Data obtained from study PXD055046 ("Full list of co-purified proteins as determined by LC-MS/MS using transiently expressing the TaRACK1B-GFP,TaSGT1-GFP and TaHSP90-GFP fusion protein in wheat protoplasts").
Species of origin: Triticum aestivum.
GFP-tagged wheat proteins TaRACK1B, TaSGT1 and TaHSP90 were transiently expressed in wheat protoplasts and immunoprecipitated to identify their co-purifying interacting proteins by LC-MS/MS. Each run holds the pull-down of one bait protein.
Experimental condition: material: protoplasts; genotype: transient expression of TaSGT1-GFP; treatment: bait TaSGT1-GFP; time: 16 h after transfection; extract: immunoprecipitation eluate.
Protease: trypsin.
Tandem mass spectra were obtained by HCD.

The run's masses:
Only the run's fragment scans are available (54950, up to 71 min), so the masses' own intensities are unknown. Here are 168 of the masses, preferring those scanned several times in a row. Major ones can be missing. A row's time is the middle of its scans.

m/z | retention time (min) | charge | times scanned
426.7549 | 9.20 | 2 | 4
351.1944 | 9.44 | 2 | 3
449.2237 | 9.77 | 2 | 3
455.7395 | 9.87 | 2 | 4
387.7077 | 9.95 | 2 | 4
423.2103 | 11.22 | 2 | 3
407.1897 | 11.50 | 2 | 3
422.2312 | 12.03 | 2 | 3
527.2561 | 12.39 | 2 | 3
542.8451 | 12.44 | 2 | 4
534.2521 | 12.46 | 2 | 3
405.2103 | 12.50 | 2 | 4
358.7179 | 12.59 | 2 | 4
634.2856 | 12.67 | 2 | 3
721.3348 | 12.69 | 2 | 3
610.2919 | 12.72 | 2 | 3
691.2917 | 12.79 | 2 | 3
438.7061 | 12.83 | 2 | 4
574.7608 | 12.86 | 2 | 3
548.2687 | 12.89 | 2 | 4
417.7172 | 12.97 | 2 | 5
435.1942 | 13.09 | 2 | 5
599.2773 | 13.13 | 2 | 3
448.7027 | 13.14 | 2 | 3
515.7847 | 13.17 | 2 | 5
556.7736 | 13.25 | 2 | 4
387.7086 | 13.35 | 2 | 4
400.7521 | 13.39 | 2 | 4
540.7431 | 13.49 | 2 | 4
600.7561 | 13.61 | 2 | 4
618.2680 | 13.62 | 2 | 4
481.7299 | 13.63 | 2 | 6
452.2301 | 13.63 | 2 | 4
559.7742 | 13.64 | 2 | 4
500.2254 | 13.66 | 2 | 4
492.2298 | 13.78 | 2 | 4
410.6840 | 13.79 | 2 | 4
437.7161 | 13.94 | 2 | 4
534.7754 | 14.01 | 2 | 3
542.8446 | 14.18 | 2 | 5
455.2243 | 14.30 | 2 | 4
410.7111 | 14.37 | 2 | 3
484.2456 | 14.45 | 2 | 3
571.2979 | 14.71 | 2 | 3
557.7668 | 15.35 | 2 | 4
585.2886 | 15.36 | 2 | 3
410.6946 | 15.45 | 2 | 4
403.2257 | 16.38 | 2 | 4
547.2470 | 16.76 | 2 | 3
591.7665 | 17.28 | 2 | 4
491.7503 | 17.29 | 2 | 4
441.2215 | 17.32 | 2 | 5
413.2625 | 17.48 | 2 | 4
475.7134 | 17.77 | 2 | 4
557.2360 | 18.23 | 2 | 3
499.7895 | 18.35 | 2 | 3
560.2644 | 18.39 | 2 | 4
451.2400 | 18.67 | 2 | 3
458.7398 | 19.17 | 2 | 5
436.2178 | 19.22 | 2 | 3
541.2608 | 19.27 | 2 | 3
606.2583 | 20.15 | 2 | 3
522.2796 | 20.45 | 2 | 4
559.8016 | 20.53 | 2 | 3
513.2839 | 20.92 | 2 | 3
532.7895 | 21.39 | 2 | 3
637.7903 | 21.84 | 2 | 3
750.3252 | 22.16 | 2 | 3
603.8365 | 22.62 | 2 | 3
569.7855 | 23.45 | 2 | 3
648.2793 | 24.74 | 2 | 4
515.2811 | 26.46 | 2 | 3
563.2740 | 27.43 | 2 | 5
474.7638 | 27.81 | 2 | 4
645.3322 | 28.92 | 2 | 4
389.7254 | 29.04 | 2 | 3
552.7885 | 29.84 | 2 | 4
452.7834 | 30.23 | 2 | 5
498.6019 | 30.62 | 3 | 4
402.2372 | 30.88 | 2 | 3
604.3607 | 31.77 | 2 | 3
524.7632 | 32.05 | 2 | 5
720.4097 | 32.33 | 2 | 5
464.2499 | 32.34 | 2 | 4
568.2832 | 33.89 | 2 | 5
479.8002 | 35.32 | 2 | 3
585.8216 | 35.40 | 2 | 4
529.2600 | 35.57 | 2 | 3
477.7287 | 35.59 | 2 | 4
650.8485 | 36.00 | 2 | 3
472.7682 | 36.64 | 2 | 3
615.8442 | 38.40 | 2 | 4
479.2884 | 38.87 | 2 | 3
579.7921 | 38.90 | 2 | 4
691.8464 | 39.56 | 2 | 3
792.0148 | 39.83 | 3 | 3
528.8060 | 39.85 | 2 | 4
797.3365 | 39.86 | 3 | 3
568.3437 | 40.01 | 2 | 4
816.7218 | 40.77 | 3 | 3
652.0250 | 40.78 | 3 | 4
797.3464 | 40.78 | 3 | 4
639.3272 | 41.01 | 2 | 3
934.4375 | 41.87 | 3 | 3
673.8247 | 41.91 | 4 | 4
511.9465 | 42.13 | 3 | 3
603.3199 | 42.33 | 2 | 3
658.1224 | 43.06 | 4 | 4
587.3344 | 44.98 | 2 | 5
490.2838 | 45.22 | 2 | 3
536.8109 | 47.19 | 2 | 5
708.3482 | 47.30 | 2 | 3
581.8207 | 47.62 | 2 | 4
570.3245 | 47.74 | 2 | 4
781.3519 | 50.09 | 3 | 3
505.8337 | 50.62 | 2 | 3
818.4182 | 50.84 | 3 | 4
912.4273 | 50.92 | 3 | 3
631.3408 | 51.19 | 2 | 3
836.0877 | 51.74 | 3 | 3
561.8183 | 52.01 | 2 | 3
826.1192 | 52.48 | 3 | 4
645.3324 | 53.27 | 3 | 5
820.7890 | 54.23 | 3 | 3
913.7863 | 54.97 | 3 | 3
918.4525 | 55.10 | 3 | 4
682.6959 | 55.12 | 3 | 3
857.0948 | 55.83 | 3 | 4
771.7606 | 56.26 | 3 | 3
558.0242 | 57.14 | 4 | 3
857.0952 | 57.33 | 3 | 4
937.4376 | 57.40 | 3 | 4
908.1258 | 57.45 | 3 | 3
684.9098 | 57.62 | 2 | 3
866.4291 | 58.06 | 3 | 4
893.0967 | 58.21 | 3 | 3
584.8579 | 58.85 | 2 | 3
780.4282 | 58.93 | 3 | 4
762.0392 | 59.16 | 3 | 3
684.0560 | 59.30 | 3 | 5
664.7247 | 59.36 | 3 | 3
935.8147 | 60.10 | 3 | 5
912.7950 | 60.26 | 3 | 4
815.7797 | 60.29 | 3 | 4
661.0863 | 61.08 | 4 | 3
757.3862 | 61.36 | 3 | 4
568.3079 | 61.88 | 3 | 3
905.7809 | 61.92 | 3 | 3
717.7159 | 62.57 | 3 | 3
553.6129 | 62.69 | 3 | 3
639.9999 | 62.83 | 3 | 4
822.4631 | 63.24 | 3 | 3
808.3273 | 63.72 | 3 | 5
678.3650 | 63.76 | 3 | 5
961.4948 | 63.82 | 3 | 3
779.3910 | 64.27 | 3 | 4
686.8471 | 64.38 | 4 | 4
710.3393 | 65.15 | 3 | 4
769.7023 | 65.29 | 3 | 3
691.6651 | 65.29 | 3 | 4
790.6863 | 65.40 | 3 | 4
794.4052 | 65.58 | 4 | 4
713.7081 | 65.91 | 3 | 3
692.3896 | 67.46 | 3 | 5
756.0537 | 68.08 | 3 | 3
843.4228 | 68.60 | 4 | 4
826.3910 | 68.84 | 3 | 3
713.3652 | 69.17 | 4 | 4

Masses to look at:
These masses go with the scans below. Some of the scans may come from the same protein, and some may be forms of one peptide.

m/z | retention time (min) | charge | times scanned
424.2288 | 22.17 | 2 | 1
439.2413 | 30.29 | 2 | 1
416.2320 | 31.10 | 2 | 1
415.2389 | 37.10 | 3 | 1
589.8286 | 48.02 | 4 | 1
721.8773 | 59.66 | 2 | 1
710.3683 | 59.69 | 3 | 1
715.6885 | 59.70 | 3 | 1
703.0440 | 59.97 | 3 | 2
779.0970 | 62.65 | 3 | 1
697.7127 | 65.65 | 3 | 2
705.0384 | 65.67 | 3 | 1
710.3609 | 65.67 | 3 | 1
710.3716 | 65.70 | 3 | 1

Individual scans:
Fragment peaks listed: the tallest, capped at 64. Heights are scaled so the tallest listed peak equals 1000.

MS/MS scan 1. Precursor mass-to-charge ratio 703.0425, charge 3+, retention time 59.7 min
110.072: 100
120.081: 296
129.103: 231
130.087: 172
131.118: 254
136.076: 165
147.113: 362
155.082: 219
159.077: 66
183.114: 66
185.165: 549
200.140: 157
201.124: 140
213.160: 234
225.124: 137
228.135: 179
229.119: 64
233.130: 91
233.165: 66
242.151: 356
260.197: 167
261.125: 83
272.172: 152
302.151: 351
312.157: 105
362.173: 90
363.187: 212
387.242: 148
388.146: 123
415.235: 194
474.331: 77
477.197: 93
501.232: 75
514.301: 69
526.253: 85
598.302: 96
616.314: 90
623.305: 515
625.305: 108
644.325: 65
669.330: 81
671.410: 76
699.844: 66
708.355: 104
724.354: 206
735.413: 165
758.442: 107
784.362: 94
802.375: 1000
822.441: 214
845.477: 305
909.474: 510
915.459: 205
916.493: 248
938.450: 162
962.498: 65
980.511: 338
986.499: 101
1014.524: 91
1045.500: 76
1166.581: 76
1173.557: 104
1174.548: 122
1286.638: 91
What each peak is:
  147.113 y1 +K
  260.197 y2 +L
  474.331 y4 +TL
  735.413 y6 +NM(ox)
  822.441 y7 +S
  909.474 y8 +S
  980.511 y9 +A
  213.160 b2 +VL
  514.301 b5 +PGF
  1014.524 b11
  129.103 y1-H2O
  130.087 y1-NH3
  671.410 y6-CH4SO
  758.442 y7-CH4SO
  845.477 y8-CH4SO
  962.498 y9-H2O
  185.165 a2
  228.135 internal LGG
  302.151 internal PGF
  362.173 internal M(ox)TL
  415.235 internal LPGF
  120.081 F immonium
Likeliest peptide: VLPGFLGGSADLASSNM(ox)TLLK (90%) or VIPGFLGGSADLASSNM(ox)TLLK (10%)
These differ only by I and L, which have the same mass.

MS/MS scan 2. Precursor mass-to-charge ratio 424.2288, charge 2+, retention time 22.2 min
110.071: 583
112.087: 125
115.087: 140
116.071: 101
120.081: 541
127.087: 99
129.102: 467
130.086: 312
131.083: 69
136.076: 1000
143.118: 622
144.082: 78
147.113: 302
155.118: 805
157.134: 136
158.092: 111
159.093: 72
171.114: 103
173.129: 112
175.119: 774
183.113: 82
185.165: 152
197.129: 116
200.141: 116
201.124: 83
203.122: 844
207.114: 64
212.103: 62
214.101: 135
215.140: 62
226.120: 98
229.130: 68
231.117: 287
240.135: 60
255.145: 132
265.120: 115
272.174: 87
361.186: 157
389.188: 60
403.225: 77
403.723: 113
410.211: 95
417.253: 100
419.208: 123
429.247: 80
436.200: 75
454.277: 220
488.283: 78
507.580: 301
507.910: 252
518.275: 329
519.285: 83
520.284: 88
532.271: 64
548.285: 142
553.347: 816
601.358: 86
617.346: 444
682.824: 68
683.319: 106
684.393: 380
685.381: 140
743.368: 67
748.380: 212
What each peak is:
  175.119 y1 +R
  272.174 y2 +P
  419.208 y3 +M(ox)
  518.275 y4 +V
  617.346 y5 +V
  748.380 y6 +M
  231.117 b2 +VM
  429.247 b4 +VV
  158.092 y1-NH3
  255.145 y2-NH3
  454.277 y4-CH4SO
  553.347 y5-CH4SO
  203.122 a2
  112.087 R-NH3 immonium
Likeliest peptide: VMVVM(ox)PR (99%)
Source protein: Starch synthase 1, chloroplastic/amyloplastic (WSSI-2, Q43654)

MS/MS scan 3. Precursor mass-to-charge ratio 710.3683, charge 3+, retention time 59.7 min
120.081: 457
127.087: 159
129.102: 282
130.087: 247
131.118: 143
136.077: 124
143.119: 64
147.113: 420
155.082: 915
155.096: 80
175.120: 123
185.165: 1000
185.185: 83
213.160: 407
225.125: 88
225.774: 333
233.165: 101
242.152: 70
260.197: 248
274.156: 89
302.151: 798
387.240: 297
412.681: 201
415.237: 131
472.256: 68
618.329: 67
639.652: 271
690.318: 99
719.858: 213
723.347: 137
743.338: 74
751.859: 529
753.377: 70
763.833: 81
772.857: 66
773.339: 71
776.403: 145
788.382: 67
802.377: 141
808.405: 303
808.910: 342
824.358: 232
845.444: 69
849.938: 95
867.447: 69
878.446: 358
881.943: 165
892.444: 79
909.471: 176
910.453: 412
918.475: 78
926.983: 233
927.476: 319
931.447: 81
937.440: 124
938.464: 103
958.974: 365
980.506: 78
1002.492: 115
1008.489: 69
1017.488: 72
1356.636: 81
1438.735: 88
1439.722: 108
Against scan 1, this peptide measures about 21.98 Da heavier. The peaks in common include scan 1's b2, y1, y2, y8 and y9.
What each peak is:
  147.113 y1 +K
  260.197 y2 +L
  909.471 y8
  980.506 y9 +A
  723.347 y14^2
  751.859 y15^2 +G
  808.405 y16^2 +L
  881.943 y17^2 +F
  910.453 y18^2 +G
  958.974 y19^2 +P
  639.652 y19^3
  213.160 b2 +VL
  129.102 y1-H2O
  130.087 y1-NH3
  892.444 y8-NH3
  719.858 y15-CH4SO^2
  743.338 y15-NH3^2
  776.403 y16-CH4SO^2
  849.938 y17-CH4SO^2
  878.446 y18-CH4SO^2
  185.165 a2
  302.151 internal PGF
  415.237 internal LPGF
  472.256 internal PGFLG
  120.081 F immonium
  808.910 y16^2 13C
Likeliest peptide: VLPGFLGGSADLASSNM(ox)TLLK and a sodium ion in place of a proton (+21.982 Da), position not fixed by the fragments (85%) or something unlisted (15%)

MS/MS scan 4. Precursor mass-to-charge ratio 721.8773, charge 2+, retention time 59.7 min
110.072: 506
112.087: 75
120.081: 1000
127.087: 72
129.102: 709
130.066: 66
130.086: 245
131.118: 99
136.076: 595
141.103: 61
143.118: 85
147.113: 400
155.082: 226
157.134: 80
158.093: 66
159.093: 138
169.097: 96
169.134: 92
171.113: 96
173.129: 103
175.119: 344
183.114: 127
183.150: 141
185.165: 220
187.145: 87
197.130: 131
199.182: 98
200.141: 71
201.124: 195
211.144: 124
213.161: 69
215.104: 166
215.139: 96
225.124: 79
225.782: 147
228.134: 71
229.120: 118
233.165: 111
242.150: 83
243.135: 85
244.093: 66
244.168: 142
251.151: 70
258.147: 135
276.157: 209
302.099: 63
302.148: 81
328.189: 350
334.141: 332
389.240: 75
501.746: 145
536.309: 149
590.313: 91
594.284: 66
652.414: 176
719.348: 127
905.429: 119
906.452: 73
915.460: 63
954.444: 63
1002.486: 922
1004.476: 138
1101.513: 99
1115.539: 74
What each peak is:
  175.119 y1 +R
  590.313 y5
  719.348 y6 +E
  905.429 y7 +W
  1002.486 y8 +P
  501.746 y8^2
  215.104 b2 +VD
  328.189 b3 +L
  158.093 y1-NH3
  112.087 R-NH3 immonium
  159.093 W immonium
Likeliest peptide: VDLLPWEQMGVR (98%)
Source protein: Uncharacterized protein (LOC123101946, A0A3B6K9A6)

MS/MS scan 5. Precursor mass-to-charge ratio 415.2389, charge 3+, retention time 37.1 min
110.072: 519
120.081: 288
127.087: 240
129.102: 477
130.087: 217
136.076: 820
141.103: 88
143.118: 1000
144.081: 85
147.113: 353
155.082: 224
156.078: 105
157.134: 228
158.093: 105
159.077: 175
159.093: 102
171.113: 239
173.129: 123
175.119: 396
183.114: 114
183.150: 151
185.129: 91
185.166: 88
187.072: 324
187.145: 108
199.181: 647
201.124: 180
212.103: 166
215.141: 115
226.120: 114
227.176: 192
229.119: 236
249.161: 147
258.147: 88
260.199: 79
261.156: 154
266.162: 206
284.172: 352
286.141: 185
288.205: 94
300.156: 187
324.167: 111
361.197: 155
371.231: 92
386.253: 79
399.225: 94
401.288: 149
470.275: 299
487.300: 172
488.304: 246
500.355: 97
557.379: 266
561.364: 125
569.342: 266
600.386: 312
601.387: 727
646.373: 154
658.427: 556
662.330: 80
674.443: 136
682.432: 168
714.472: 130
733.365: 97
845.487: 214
What each peak is:
  147.113 y1 +K
  284.172 y2 +H
  470.275 y4 +SV
  569.342 y5 +V
  682.432 y6 +L
  845.487 y7 +Y
  229.119 b2 +LD
  300.156 b3 +A
  399.225 b4 +V
  129.102 y1-H2O
  130.087 y1-NH3
  266.162 y2-H2O
  201.124 a2
  371.231 a4
  286.141 internal DAV
  324.167 internal SVH
  110.072 H immonium
  136.076 Y immonium
Likeliest peptide: LDAVYLVSVHK (99%)
Source protein: Uncharacterized protein (LOC123101946, A0A3B6K9A6)

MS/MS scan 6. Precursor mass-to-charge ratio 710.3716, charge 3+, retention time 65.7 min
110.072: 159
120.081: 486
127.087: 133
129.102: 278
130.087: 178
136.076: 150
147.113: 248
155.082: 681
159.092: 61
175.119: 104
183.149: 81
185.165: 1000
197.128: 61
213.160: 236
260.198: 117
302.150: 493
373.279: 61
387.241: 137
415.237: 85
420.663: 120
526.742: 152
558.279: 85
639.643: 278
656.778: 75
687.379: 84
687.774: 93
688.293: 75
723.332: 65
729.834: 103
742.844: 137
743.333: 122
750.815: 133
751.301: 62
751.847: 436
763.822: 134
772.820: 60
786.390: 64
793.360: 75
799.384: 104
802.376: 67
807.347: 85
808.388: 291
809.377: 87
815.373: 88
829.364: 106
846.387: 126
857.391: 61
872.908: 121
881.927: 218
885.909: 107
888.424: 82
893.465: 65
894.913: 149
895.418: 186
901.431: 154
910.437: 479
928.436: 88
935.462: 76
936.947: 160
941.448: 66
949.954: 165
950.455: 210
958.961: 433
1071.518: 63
What each peak is:
  147.113 y1 +K
  260.198 y2 +L
  373.279 y3 +L
  723.332 y14^2
  751.847 y15^2 +G
  808.388 y16^2 +L
  881.927 y17^2 +F
  910.437 y18^2 +G
  958.961 y19^2 +P
  639.643 y19^3
  213.160 b2 +VL
  129.102 y1-H2O
  130.087 y1-NH3
  742.844 y15-H2O^2
  743.333 y15-NH3^2
  799.384 y16-H2O^2
  872.908 y17-H2O^2
  901.431 y18-H2O^2
  949.954 y19-H2O^2
  950.455 y19-NH3^2
  185.165 a2
  120.081 F immonium
Likeliest peptide: VLPGFLGGSADLASSNM(ox)TLLK with a sodium ion in place of a proton (+21.982 Da) (unlocalised) (35%) or something unlisted (65%)

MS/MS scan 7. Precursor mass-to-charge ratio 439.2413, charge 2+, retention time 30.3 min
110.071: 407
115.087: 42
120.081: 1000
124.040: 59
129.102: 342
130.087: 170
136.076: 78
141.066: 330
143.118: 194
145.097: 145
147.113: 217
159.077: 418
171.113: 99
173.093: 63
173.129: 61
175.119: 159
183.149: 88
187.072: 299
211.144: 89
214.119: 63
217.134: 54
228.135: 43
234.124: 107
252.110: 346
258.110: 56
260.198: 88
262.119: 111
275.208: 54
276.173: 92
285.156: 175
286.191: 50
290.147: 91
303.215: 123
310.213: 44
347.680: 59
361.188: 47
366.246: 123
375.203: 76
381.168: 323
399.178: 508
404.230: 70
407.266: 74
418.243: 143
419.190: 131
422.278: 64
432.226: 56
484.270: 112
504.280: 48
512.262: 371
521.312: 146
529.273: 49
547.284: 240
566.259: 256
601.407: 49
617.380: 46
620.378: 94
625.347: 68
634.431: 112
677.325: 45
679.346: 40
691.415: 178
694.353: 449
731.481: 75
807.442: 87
What each peak is:
  147.113 y1 +K
  260.198 y2 +L
  407.266 y3 +F
  521.312 y4 +N
  620.378 y5 +V
  691.415 y6 +A
  187.072 b2 +GE
  258.110 b3 +A
  129.102 y1-H2O
  130.087 y1-NH3
  504.280 y4-NH3
  159.077 a2
  285.156 internal AVN
  361.188 internal VNF
  375.203 internal NFL
  432.226 internal AVNF
  120.081 F immonium
Likeliest peptide: GEAVNFLK (99%)
Source protein: Starch synthase 1, chloroplastic/amyloplastic (WSSI-2, Q43654)

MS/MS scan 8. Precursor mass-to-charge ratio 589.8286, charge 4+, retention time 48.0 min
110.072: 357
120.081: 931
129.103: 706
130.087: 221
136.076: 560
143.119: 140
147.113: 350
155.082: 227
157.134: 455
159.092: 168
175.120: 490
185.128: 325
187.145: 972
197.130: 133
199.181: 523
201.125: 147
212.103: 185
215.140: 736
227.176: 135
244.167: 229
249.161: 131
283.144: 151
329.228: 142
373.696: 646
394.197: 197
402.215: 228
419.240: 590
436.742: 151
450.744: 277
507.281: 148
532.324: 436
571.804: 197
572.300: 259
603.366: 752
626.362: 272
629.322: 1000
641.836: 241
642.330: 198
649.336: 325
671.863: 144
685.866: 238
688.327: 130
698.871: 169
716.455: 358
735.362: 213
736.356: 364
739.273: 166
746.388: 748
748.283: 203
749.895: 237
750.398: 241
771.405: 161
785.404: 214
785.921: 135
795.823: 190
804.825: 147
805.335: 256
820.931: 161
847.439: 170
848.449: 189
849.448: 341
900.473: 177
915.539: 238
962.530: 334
What each peak is:
  175.120 y1 +R
  419.240 y3 +PF
  532.324 y4 +L
  603.366 y5 +A
  716.455 y6 +L
  915.539 y9 +GAA
  962.530 y19^2
  572.300 b10^2
  629.322 b11^2 +N
  685.866 b12^2 +I
  749.895 b14^2 +AG
  785.404 b15^2 +A
  820.931 b16^2 +A
  402.215 y3-NH3
  120.081 F immonium
  750.398 b14^2 13C
Likeliest peptide: RFEVKPGQSNNIAGAALALPFR (99%)
Source protein: GST N-terminal domain-containing protein (CFC21_097818, A0A9R1LVD0)

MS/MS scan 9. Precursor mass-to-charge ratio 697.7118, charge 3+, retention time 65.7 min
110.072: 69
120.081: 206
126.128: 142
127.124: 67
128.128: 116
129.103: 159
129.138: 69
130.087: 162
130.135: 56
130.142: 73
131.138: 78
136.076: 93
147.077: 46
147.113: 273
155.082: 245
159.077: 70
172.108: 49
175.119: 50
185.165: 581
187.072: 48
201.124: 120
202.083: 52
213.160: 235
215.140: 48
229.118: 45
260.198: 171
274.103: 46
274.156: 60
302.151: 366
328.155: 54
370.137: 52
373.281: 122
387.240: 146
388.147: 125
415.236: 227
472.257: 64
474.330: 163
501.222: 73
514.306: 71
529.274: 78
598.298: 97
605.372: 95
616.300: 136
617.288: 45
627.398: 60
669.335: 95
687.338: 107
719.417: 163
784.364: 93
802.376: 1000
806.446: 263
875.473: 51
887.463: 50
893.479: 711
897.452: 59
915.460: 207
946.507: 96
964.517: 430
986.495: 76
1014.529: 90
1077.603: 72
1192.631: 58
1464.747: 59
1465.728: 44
Against scan 1, the neutral mass is about 15.99 Da lighter. Recurring here: scan 1's b2, b5, b11, y1, y2 and y4. Shifted by that mass: scan 1's y6 to 719.417, y7 to 806.446, y8 to 893.479, y9 to 964.517.
What each peak is:
  147.113 y1 +K
  260.198 y2 +L
  373.281 y3 +L
  474.330 y4 +T
  605.372 y5 +M
  719.417 y6 +N
  806.446 y7 +S
  893.479 y8 +S
  964.517 y9 +A
  1077.603 y10 +L
  1192.631 y11 +D
  1464.747 y15
  213.160 b2 +VL
  514.306 b5 +PGF
  1014.529 b11
  129.103 y1-H2O
  130.087 y1-NH3
  875.473 y8-H2O
  946.507 y9-H2O
  185.165 a2
  155.082 internal PG
  159.077 internal SA
  187.072 internal AD
  201.124 internal DL-CO
  202.083 internal SN
  215.140 internal TL
  229.118 internal DL
  274.103 internal SAD
  302.151 internal PGF
  415.236 internal LPGF
  472.257 internal PGFLG
  120.081 F immonium
Likeliest peptide: VLPGFLGGSADLASSNMTLLK (90%) or VIPGFLGGSADLASSNMTLLK (10%)
These differ only by I and L, which have the same mass.

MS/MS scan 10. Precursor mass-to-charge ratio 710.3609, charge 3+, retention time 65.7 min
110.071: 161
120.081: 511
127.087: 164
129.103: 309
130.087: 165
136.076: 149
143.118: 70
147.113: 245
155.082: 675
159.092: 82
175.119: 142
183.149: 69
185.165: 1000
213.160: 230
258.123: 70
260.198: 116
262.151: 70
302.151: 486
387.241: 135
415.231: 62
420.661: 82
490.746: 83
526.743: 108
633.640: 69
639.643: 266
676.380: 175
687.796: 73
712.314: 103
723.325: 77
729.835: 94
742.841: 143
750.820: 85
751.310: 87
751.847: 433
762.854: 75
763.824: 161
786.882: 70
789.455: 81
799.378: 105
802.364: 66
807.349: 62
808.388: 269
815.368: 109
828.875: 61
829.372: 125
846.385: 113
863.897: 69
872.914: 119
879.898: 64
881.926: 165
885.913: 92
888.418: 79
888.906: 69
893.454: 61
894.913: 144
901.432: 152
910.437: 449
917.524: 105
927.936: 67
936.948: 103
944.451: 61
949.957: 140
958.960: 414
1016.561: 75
What each peak is:
  147.113 y1 +K
  260.198 y2 +L
  751.847 y15^2
  808.388 y16^2 +L
  881.926 y17^2 +F
  910.437 y18^2 +G
  958.960 y19^2 +P
  639.643 y19^3
  213.160 b2 +VL
  129.103 y1-H2O
  130.087 y1-NH3
  742.841 y15-H2O^2
  799.378 y16-H2O^2
  872.914 y17-H2O^2
  901.432 y18-H2O^2
  949.957 y19-H2O^2
  185.165 a2
  127.087 internal PG-CO
  155.082 internal PG
  302.151 internal PGF
  415.231 internal LPGF
  120.081 F immonium
Likeliest peptide: VLPGFLGGSADLASSNMTLLK + a potassium ion in place of a proton (+37.956 Da) (site open) (40%) or something unlisted (60%)

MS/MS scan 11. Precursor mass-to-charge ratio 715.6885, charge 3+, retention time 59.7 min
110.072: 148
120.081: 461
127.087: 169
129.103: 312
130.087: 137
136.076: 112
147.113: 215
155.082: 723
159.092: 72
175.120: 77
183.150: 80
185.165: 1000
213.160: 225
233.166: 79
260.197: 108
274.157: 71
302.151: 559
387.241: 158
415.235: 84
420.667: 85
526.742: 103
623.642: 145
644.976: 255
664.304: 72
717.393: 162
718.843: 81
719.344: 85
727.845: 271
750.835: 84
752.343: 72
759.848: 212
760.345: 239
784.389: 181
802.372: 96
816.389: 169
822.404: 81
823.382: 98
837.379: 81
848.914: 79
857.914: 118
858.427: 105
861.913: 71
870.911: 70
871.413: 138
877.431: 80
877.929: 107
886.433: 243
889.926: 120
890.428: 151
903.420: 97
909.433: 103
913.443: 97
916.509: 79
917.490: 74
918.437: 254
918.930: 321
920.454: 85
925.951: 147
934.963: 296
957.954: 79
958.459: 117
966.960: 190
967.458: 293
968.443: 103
What each peak is:
  147.113 y1 +K
  260.197 y2 +L
  759.848 y15^2
  816.389 y16^2 +L
  889.926 y17^2 +F
  918.437 y18^2 +G
  966.960 y19^2 +P
  644.976 y19^3
  213.160 b2 +VL
  129.103 y1-H2O
  130.087 y1-NH3
  717.393 y6-H2O
  916.509 y9-CH4SO
  727.845 y15-CH4SO^2
  750.835 y15-H2O^2
  784.389 y16-CH4SO^2
  886.433 y18-CH4SO^2
  909.433 y18-H2O^2
  934.963 y19-CH4SO^2
  957.954 y19-H2O^2
  958.459 y19-NH3^2
  185.165 a2
  302.151 internal PGF
  415.235 internal LPGF
  120.081 F immonium
  760.345 y15^2 13C
  890.428 y17^2 13C
  918.930 y18^2 13C
  967.458 y19^2 13C
Likeliest peptide: VLPGFLGGSADLASSNM(ox)TLLK + a calcium ion in place of two protons (+37.947 Da) (site open) (40%) or something unlisted (60%)

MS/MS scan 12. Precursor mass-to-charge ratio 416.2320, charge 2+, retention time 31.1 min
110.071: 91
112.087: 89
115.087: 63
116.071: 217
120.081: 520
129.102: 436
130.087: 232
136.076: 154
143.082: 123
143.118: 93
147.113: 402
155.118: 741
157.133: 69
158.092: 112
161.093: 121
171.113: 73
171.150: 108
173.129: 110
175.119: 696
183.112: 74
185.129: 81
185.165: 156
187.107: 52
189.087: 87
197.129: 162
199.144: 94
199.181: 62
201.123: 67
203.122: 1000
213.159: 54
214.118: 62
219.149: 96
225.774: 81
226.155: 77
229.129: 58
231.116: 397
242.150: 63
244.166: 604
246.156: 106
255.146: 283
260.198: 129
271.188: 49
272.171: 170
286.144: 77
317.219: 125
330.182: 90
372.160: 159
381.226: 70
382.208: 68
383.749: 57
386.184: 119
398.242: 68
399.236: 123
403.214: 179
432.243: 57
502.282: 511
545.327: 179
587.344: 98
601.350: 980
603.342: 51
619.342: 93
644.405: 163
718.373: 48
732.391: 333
Relative to scan 2, the neutral mass is about 15.99 Da lighter. The peaks in common include scan 2's b2, y1 and y2. Moved by the same mass: scan 2's y3 to 403.214, y4 to 502.282, y5 to 601.350, y6 to 732.391.
What each peak is:
  175.119 y1 +R
  272.171 y2 +P
  403.214 y3 +M
  502.282 y4 +V
  601.350 y5 +V
  732.391 y6 +M
  231.116 b2 +VM
  330.182 b3 +V
  158.092 y1-NH3
  255.146 y2-NH3
  386.184 y3-NH3
  203.122 a2
  171.150 internal VV-CO
  199.144 internal VV
  112.087 R-NH3 immonium
Likeliest peptide: VMVVMPR (99%)
Source protein: Starch synthase 1, chloroplastic/amyloplastic (WSSI-2, Q43654)

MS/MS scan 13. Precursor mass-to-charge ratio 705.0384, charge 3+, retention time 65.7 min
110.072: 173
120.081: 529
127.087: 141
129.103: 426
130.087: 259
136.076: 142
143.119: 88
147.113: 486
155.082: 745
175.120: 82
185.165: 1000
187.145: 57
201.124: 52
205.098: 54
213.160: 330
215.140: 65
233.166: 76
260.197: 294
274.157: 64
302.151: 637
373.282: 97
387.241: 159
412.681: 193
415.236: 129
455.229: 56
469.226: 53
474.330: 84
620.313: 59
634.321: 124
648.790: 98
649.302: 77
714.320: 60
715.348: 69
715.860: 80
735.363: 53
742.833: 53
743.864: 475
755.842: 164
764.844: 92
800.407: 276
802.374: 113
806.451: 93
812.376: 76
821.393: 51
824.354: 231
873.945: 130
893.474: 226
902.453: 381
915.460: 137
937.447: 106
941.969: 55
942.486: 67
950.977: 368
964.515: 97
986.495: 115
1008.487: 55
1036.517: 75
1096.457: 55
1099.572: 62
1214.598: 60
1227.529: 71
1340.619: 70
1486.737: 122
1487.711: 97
Relative to scan 3, this peptide measures about 15.99 Da lighter. The peaks in common include scan 3's b2, y1 and y2. Moved by the same mass, divided by the ion's charge: scan 3's y8 to 893.474, y9 to 964.515, y14^2 to 715.348, y15^2 to 743.864, y16^2 to 800.407.
What each peak is:
  147.113 y1 +K
  260.197 y2 +L
  373.282 y3 +L
  187.145 y3^2
  474.330 y4 +T
  806.451 y7 +SNM
  893.474 y8 +S
  964.515 y9 +A
  715.348 y14^2
  743.864 y15^2 +G
  800.407 y16^2 +L
  873.945 y17^2 +F
  902.453 y18^2 +G
  950.977 y19^2 +P
  213.160 b2 +VL
  1036.517 b11
  129.103 y1-H2O
  130.087 y1-NH3
  634.321 y12-H2O^2
  941.969 y19-H2O^2
  185.165 a2
  127.087 internal PG-CO
  155.082 internal PG
  205.098 internal GF
  215.140 internal TL
  302.151 internal PGF
  415.236 internal LPGF
  120.081 F immonium
Likeliest peptide: VLPGFLGGSADLASSNMTLLK, carrying a sodium ion in place of a proton (+21.982 Da) at an undetermined site (85%) or something unlisted (15%)

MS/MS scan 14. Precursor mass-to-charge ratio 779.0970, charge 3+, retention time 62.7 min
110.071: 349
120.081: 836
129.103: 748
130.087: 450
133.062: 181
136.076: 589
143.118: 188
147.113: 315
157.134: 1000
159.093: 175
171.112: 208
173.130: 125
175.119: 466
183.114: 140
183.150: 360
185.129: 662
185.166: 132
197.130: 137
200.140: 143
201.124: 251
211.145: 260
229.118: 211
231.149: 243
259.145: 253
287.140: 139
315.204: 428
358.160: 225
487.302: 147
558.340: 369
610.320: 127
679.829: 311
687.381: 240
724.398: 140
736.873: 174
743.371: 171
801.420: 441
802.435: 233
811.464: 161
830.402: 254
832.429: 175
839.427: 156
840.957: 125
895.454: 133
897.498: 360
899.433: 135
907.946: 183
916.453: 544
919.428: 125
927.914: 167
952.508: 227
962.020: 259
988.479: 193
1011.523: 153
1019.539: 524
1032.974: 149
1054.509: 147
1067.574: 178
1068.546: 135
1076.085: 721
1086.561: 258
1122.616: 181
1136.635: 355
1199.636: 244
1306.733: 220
What each peak is:
  175.119 y1 +R
  487.302 y4 +QIA
  558.340 y5 +A
  687.381 y6 +E
  801.420 y7 +N
  916.453 y8 +D
  1086.561 y10 +GL
  1199.636 y11 +L
  840.957 y15^2
  897.498 y16^2 +I
  962.020 y17^2 +E
  1019.539 y18^2 +D
  1076.085 y19^2 +L
  185.129 b2 +AL
  811.464 b7
  1136.635 b10 +PLD
  1306.733 b12 +LG
  899.433 y8-NH3
  1011.523 y9-H2O
  1068.546 y10-H2O
  832.429 y15-NH3^2
  1067.574 y19-NH3^2
  157.134 a2
  143.118 internal LG-CO
  171.112 internal LG
  183.150 internal PL-CO
  201.124 internal LD-CO
  211.145 internal PL
  229.118 internal LD
  358.160 internal LDE
Likeliest peptide: ALLDEIRPLDLGLDNEAQIAR (90%)
Source protein: cysteine dioxygenase (LOC123145141, A0A341XI67)

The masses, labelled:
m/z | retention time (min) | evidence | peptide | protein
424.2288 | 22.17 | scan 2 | VMVVM(ox)PR | WSSI-2
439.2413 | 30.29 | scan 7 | GEAVNFLK | WSSI-2
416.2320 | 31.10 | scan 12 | VMVVMPR | WSSI-2
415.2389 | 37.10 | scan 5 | LDAVYLVSVHK | Uncharacterized protein (A0A3B6K9A6)
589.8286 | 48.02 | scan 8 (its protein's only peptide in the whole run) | RFEVKPGQSNNIAGAALALPFR | GST N-terminal domain-containing protein (A0A9R1LVD0) (rests on one peptide)
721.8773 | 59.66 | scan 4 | VDLLPWEQMGVR | Uncharacterized protein (A0A3B6K9A6)
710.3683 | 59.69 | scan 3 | VLPGFLGGSADLASSNM(ox)TLLK with a sodium ion in place of a proton (+21.982 Da) (unlocalised) | -
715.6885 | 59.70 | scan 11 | VLPGFLGGSADLASSNM(ox)TLLK and a calcium ion in place of two protons (+37.947 Da), position not fixed by the fragments (only a guess) | -
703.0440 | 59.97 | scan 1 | VLPGFLGGSADLASSNM(ox)TLLK | -
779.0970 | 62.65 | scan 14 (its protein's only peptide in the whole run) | ALLDEIRPLDLGLDNEAQIAR | cysteine dioxygenase (A0A341XI67) (rests on one peptide)
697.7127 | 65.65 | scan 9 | VLPGFLGGSADLASSNMTLLK | -
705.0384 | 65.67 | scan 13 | VLPGFLGGSADLASSNMTLLK, carrying a sodium ion in place of a proton (+21.982 Da) at an undetermined site | -
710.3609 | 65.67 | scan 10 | VLPGFLGGSADLASSNMTLLK and a potassium ion in place of a proton (+37.956 Da), position not fixed by the fragments (only a guess) | -
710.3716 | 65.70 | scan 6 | VLPGFLGGSADLASSNM(ox)TLLK + a sodium ion in place of a proton (+21.982 Da) (site open) (only a guess) | -

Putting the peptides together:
- Scans 2, 7 and 12: 2 peptides of Starch synthase 1, chloroplastic/amyloplastic (WSSI-2, Q43654). These scans cover residues 175-181 and 356-363 of its 647 residues.
- Scans 4 and 5: 2 peptides of Uncharacterized protein (LOC123101946, A0A3B6K9A6). These scans cover residues 355-366 and 383-393 of its 685 residues.